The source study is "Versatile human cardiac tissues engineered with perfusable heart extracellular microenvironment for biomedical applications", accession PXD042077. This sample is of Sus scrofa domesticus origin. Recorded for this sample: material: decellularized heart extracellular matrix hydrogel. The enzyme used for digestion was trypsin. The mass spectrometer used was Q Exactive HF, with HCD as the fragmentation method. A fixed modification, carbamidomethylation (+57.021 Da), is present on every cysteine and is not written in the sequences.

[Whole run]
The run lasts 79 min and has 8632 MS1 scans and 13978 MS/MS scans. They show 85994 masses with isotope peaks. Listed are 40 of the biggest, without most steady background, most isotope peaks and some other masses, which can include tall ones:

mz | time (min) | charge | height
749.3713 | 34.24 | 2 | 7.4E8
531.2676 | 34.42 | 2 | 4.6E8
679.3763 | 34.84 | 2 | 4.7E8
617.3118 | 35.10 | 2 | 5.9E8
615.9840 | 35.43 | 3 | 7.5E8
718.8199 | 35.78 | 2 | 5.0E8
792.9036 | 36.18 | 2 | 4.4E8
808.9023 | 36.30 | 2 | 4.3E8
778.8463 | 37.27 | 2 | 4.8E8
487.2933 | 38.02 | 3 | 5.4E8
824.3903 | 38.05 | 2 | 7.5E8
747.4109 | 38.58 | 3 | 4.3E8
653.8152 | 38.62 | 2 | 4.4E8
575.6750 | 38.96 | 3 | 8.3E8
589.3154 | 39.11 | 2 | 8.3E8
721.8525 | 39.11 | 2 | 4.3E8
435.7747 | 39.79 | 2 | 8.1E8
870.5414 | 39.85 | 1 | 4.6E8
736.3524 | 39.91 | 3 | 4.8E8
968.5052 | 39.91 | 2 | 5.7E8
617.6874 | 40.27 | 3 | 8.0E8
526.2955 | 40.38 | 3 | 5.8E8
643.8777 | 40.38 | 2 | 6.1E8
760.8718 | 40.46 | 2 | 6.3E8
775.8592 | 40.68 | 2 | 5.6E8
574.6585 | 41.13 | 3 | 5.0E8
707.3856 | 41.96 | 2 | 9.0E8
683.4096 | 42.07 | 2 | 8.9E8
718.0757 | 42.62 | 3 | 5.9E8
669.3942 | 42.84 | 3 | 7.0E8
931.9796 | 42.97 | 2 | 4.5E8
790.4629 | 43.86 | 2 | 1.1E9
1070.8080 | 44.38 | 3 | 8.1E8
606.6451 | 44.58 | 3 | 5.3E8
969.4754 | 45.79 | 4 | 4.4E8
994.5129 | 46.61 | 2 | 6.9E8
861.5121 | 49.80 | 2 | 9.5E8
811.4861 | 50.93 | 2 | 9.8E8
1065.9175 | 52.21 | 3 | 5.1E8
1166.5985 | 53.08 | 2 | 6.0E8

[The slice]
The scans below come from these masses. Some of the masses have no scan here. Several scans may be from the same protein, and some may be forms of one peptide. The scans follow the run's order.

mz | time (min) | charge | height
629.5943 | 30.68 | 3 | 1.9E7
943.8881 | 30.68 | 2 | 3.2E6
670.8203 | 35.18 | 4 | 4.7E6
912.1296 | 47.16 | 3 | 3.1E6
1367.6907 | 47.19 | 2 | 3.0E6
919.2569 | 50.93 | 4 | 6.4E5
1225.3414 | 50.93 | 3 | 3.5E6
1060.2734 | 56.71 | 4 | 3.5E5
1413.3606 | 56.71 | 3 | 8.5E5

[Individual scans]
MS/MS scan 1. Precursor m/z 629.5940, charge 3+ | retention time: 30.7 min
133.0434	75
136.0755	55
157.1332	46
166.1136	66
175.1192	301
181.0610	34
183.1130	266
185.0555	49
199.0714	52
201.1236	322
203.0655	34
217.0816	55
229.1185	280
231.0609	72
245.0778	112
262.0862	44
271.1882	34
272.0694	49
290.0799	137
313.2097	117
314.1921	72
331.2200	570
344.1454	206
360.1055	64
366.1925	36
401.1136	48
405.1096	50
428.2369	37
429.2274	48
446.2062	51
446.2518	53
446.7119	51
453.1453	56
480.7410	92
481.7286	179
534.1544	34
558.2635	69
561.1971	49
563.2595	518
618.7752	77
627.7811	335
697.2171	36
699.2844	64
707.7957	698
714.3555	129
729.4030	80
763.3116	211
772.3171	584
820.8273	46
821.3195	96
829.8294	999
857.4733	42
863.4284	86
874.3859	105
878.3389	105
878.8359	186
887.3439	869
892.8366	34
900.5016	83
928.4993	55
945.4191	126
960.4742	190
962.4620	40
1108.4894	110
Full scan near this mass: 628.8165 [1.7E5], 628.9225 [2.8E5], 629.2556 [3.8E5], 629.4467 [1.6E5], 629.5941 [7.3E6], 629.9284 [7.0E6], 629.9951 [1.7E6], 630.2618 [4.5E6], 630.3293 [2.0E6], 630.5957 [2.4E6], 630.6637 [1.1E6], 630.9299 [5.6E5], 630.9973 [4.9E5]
Interpreted peaks:
175.1192: y1 +R
331.2200: y2 +R
166.1136: y2++
446.2518: y3 +D
366.1925: y6++ +GVE
446.2062: y7++ +C
481.7286: y8++ +A
563.2595: y9++ +Y
627.7811: y10++ +E
707.7957: y11++ +C
772.3171: y12++ +E
829.8294: y13++ +D
887.3439: y14++ +D
229.1185: b2 +LD
344.1454: b3 +D
313.2097: y2-H2O
314.1921: y2-NH3
428.2369: y3-H2O
558.2635: y4-NH3
714.3555: y6-NH3
874.3859: y7-NH3
945.4191: y8-NH3
1108.4894: y9-NH3
618.7752: y10-H2O++
699.2844: y11-NH3++
763.3116: y12-H2O++
820.8273: y13-H2O++
821.3195: y13-NH3++
878.3389: y14-H2O++
878.8359: y14-NH3++
201.1236: a2
203.0655: internal DD-CO
217.0816: internal DE-CO
231.0609: internal DD
245.0778: internal DE
262.0862: internal EC-CO
272.0694: internal EC-H2O
290.0799: internal EC
360.1055: internal DDE
405.1096: internal DEC
453.1453: internal CEY
534.1544: internal DECE
133.0434: immonium C(cam)
136.0755: immonium Y
446.7119: y7++ isotope
Likeliest peptide: LDDECEYACGVEDRR [very high]

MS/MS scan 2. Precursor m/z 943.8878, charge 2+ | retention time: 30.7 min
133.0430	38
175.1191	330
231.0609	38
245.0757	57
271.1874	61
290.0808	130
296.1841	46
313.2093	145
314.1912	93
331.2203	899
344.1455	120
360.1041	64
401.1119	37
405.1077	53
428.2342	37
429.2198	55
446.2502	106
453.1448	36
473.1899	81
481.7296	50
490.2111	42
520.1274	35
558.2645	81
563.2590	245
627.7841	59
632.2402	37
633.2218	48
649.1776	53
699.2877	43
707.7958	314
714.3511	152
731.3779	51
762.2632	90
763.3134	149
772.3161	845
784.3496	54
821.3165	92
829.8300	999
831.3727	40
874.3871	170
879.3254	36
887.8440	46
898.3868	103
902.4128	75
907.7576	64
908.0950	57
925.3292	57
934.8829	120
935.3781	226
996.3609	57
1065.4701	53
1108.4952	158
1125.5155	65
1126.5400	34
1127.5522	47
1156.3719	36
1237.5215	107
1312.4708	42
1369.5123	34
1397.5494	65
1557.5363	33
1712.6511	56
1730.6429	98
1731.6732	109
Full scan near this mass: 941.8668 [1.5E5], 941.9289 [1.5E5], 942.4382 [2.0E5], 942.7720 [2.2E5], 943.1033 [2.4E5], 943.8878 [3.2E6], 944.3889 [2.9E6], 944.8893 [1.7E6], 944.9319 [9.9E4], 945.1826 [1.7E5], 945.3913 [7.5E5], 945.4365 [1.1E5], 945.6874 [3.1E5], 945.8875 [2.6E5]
The same neutral mass as scan 1, in a different charge state and at about the same time. Recurring here: scan 1's y2, y3, y8++, y9++, y10++, y11++, y12++ and y13++.
Interpreted peaks:
175.1191: y1 +R
331.2203: y2 +R
446.2502: y3 +D
731.3779: y6 +GVE
481.7296: y8++ +AC
1125.5155: y9 +Y
563.2590: y9++
627.7841: y10++ +E
707.7958: y11++ +C
772.3161: y12++ +E
829.8300: y13++ +D
344.1455: b3 +LDD
473.1899: b4 +E
633.2218: b5 +C
762.2632: b6 +E
925.3292: b7 +Y
996.3609: b8 +A
1312.4708: b11 +CGV
1712.6511: b14 +EDR
313.2093: y2-H2O
314.1912: y2-NH3
428.2342: y3-H2O
429.2198: y3-NH3
558.2645: y4-NH3
714.3511: y6-NH3
874.3871: y7-NH3
1108.4952: y9-NH3
1237.5215: y10-NH3
1397.5494: y11-NH3
699.2877: y11-NH3++
763.3134: y12-H2O++
821.3165: y13-NH3++
934.8829: prec-H2O++
935.3781: prec-NH3++
231.0609: internal DD
245.0757: internal DE
290.0808: internal EC
360.1041: internal DDE
405.1077: internal DEC
453.1448: internal CEY
133.0430: immonium C(cam)
Likeliest peptide: LDDECEYACGVEDRR [very high]

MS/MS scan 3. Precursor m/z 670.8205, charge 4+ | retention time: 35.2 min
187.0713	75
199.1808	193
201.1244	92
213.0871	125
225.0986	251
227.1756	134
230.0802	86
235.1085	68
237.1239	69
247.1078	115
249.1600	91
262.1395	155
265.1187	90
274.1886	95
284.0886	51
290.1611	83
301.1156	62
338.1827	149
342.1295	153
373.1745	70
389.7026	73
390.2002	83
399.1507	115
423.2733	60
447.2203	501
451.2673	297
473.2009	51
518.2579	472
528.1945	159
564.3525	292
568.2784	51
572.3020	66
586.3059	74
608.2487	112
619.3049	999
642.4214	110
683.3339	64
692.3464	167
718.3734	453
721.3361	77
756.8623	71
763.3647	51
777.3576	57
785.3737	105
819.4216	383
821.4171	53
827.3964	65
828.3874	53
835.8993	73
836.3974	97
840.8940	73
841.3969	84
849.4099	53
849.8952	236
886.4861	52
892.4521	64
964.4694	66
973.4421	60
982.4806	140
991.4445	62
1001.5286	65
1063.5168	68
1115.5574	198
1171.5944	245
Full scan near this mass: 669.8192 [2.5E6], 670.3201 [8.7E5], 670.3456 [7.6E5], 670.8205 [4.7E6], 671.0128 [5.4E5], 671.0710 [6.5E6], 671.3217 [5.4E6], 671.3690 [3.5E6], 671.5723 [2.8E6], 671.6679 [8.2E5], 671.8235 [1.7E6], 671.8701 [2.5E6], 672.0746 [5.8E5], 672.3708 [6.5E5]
Interpreted peaks:
262.1395: y2 +DK
390.2002: y3 +Q
447.2203: y4 +G
518.2579: y5 +A
619.3049: y6 +T
718.3734: y7 +V
819.4216: y8 +T
982.4806: y9 +Y
225.0986: b2 +HS
338.1827: b3 +L
451.2673: b4 +I
564.3525: b5 +I
1171.5944: b10
586.3059: b10++
692.3464: b12++ +PD
756.8623: b13++ +E
785.3737: b14++ +G
849.8952: b15++ +E
373.1745: y3-NH3
964.4694: y9-H2O
683.3339: b12-H2O++
840.8940: b15-H2O++
973.4421: b17-NH3++
423.2733: a4
187.0713: internal EG
199.1808: internal LI-CO
201.1244: internal SL
213.0871: internal PD
227.1756: internal LI
237.1239: internal YT-CO
247.1078: internal YT-H2O
265.1187: internal YT
301.1156: internal GQD
342.1295: internal PDE
399.1507: internal PDEG
528.1945: internal PDEGE
841.3969: b15-H2O++ isotope
Likeliest peptide: HSLIIKDCGFPDEGEYTVTAGQDK [very high]

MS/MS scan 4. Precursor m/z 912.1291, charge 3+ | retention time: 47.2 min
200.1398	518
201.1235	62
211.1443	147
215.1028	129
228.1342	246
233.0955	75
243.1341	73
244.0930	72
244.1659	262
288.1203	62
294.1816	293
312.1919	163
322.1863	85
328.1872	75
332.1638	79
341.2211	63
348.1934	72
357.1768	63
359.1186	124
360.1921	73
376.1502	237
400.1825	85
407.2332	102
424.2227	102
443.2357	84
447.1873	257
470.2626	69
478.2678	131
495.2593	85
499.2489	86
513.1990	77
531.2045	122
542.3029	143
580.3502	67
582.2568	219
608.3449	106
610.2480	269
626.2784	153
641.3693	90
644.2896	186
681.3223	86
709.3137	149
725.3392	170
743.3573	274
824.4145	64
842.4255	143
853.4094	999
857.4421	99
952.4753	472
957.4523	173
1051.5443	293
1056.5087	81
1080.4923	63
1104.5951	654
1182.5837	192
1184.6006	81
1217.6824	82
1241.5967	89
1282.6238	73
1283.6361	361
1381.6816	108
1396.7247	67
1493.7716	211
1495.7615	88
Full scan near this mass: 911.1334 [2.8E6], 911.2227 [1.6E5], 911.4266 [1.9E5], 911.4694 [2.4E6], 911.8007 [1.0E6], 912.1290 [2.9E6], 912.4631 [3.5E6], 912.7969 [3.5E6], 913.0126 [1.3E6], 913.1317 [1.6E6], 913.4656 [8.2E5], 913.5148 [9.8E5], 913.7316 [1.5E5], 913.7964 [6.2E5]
Interpreted peaks:
244.1659: y2 +PK
407.2332: y3 +Y
478.2678: y4 +A
853.4094: y7 +PYD
952.4753: y8 +V
1051.5443: y9 +V
1182.5837: y10 +M
1283.6361: y11 +T
1396.7247: y12 +L
1493.7716: y13 +P
288.1203: b3 +TAD
531.2045: b5 +QD
644.2896: b6 +L
743.3573: b7 +V
842.4255: b8 +V
957.4523: b9 +D
1241.5967: b12 +VGQ
513.1990: b5-H2O
626.2784: b6-H2O
725.3392: b7-H2O
824.4145: b8-H2O
211.1443: internal PL
215.1028: internal VD
233.0955: internal TM
244.0930: internal DQ
294.1816: internal PLT-H2O
312.1919: internal PLT
328.1872: internal DLV
332.1638: internal TMV
357.1768: internal QDL
359.1186: internal DQD
360.1921: internal VPY
376.1502: internal PYD
400.1825: internal DVGQ
443.2357: internal PLTM
447.1873: internal PYDA
542.3029: internal PLTMV
610.2480: internal PYDAY
641.3693: internal PLTMVV
Likeliest peptide: TADQDLVVDVGQPLTMVVPYDAYPK [very high]

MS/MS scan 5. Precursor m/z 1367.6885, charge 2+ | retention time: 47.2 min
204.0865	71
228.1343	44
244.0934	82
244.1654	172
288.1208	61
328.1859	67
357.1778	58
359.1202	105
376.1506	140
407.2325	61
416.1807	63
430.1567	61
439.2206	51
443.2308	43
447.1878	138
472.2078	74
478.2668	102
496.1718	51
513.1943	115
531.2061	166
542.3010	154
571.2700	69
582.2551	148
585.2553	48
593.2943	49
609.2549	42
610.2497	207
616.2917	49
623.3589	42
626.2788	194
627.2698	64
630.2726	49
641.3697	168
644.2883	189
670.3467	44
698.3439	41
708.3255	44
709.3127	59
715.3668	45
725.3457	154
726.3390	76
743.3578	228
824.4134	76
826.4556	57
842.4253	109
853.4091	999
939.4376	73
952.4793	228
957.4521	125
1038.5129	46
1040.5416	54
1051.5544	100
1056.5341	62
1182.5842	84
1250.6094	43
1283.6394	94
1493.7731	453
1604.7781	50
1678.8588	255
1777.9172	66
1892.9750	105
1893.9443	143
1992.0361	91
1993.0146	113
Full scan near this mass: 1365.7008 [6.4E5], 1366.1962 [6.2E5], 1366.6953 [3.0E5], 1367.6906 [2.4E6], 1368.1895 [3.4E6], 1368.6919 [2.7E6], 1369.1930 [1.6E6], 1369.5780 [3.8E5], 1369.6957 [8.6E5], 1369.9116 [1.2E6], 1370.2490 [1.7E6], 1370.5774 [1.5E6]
The same neutral mass as scan 4, in a different charge state and at about the same time. Shared peaks include that scan's y3, y4, y7, y8, y9, y10, y11 and y13.
Interpreted peaks:
244.1654: y2 +PK
407.2325: y3 +Y
478.2668: y4 +A
593.2943: y5 +D
853.4091: y7 +PY
952.4793: y8 +V
1051.5544: y9 +V
1182.5842: y10 +M
1283.6394: y11 +T
1493.7731: y13 +PL
1678.8588: y15 +GQ
1777.9172: y16 +V
1892.9750: y17 +D
1992.0361: y18 +V
288.1208: b3 +TAD
416.1807: b4 +Q
531.2061: b5 +D
644.2883: b6 +L
743.3578: b7 +V
842.4253: b8 +V
957.4521: b9 +D
1056.5341: b10 +V
513.1943: b5-H2O
626.2788: b6-H2O
627.2698: b6-NH3
725.3457: b7-H2O
726.3390: b7-NH3
824.4134: b8-H2O
939.4376: b9-H2O
1038.5129: b10-H2O
616.2917: a6
715.3668: a7
244.0934: internal DQ
328.1859: internal DLV
357.1778: internal QDL
359.1202: internal DQD
376.1506: internal PYD
430.1567: internal ADQD
443.2308: internal PLTM
447.1878: internal PYDA
472.2078: internal DQDL
542.3010: internal PLTMV
610.2497: internal PYDAY
641.3697: internal PLTMVV
Likeliest peptide: TADQDLVVDVGQPLTMVVPYDAYPK [very high]

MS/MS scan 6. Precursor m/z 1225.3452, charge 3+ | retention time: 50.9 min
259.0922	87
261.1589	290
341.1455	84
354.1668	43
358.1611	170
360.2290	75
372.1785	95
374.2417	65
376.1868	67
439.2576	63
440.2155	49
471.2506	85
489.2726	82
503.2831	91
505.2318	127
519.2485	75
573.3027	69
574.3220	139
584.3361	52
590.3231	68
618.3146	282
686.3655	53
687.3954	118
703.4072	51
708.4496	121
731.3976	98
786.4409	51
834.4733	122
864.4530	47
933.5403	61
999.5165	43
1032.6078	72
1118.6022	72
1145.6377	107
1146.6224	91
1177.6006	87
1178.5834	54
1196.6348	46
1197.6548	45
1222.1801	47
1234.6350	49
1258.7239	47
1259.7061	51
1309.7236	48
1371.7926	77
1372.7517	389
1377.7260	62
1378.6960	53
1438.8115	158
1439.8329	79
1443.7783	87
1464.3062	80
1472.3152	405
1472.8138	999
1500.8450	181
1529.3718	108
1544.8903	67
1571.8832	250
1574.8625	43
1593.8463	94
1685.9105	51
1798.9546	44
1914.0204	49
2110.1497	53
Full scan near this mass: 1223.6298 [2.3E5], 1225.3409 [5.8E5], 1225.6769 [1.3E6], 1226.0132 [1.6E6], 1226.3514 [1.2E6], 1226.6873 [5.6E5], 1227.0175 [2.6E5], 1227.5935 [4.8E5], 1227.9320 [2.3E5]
Interpreted peaks:
374.2417: y3 +LNK
503.2831: y4 +E
574.3220: y5 +A
687.3954: y6 +L
834.4733: y7 +F
933.5403: y8 +V
1032.6078: y9 +V
1372.7517: y13
1443.7783: y14 +A
1685.9105: y16 +LE
1914.0204: y18 +DI
1118.6022: y21++ +PPQ
1196.6348: y22++ +R
1309.7236: y24++ +II
1472.3152: y27++ +PVE
261.1589: b2 +LF
360.2290: b3 +V
489.2726: b4 +E
618.3146: b5 +E
731.3976: b6 +I
1438.8115: b12
590.3231: a5
703.4072: a6
341.1455: internal PQD
354.1668: internal EEI-H2O
358.1611: internal VEE
372.1785: internal EEI
376.1868: internal FVE
439.2576: internal EIPV
440.2155: internal PGADV
505.2318: internal FVEE
1472.8138: y27++ isotope
Likeliest peptide: LFVEEIPVEIIRPPQDILEAPGADVVFLAELNK [very high]

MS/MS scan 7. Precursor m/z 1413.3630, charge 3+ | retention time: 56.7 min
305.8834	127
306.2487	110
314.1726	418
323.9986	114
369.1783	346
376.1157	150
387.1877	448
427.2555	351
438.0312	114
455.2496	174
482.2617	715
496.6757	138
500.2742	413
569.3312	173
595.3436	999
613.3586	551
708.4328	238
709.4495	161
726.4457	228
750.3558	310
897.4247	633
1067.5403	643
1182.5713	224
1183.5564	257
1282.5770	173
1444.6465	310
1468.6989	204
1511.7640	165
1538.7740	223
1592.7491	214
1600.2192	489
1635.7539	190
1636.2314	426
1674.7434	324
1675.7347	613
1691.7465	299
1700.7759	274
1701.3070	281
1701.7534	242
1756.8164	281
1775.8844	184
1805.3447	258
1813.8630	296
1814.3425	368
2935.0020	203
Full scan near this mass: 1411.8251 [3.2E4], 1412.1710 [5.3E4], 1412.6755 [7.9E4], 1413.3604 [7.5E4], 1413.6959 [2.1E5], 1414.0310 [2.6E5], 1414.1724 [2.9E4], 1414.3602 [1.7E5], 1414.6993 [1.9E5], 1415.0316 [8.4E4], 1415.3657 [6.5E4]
Interpreted peaks:
750.3558: y6
897.4247: y7 +F
1067.5403: y9 +AV
1182.5713: y10 +D
1444.6465: y12 +FD
1674.7434: y14 +TE
1600.2192: y27++
1635.7539: y28++ +A
1756.8164: y30++ +IE
387.1877: b4
500.2742: b5 +L
613.3586: b6 +L
726.4457: b7 +I
1691.7465: y29-NH3++
369.1783: b4-H2O
482.2617: b5-H2O
595.3436: b6-H2O
708.4328: b7-H2O
314.1726: internal AEL
427.2555: internal AELL
1675.7347: y14 isotope
Likeliest peptide: SVAELLIIEAPTEFVEHLEDQTVTEFDDAVFSCQLSR [high]

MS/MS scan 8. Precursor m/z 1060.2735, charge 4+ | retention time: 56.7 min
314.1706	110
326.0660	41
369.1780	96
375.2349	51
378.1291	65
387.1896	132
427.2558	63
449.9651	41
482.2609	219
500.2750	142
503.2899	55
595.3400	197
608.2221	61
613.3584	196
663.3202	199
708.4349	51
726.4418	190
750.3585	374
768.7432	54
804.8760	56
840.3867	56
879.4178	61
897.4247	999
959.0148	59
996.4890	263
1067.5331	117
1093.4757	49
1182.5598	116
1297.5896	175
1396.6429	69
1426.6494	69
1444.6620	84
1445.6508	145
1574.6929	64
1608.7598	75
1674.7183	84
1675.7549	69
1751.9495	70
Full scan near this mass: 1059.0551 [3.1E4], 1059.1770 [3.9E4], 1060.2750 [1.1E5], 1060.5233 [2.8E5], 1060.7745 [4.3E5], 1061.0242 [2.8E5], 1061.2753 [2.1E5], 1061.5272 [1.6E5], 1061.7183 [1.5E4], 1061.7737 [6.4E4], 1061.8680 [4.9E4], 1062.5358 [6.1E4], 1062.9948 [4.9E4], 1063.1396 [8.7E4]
The same neutral mass as scan 7, at another charge and at about the same time. The peaks in common include that scan's b6, b7, y6, y7, y9, y10, y12 and y14.
Interpreted peaks:
375.2349: y3 +LSR
503.2899: y4 +Q
663.3202: y5 +C
750.3585: y6 +S
897.4247: y7 +F
996.4890: y8 +V
1067.5331: y9 +A
1182.5598: y10 +D
1297.5896: y11 +D
1444.6620: y12 +F
1674.7183: y14 +TE
387.1896: b4
500.2750: b5 +L
613.3584: b6 +L
726.4418: b7 +I
879.4178: y7-H2O
1426.6494: y12-H2O
369.1780: b4-H2O
482.2609: b5-H2O
595.3400: b6-H2O
708.4349: b7-H2O
314.1706: internal AEL
378.1291: internal FDD
427.2558: internal AELL
Likeliest peptide: SVAELLIIEAPTEFVEHLEDQTVTEFDDAVFSCQLSR [high]

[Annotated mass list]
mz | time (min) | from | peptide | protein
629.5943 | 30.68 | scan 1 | LDDECEYACGVEDRR | Titin (A0A8D0P1X1)
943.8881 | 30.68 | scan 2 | LDDECEYACGVEDRR | Titin (A0A8D0P1X1)
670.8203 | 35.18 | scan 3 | HSLIIKDCGFPDEGEYTVTAGQDK | Titin (A0A8D0P1X1)
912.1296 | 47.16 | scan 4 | TADQDLVVDVGQPLTMVVPYDAYPK | Titin (A0A8D0P1X1)
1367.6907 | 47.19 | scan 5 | TADQDLVVDVGQPLTMVVPYDAYPK | Titin (A0A8D0P1X1)
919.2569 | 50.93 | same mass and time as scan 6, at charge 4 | LFVEEIPVEIIRPPQDILEAPGADVVFLAELNK | Titin (A0A8D0P1X1)
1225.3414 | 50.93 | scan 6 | LFVEEIPVEIIRPPQDILEAPGADVVFLAELNK | Titin (A0A8D0P1X1)
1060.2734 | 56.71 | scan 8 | SVAELLIIEAPTEFVEHLEDQTVTEFDDAVFSCQLSR | Titin (A0A8D0P1X1)
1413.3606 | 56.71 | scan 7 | SVAELLIIEAPTEFVEHLEDQTVTEFDDAVFSCQLSR | Titin (A0A8D0P1X1)

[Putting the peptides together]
- Scans 1, 2, 3, 4, 5, 6, 7 and 8: 5 peptides of Titin (A0A8D0P1X1). These scans cover residues 6396-6456, 6494-6508, 6513-6545 and 6612-6636 of its 27034 residues.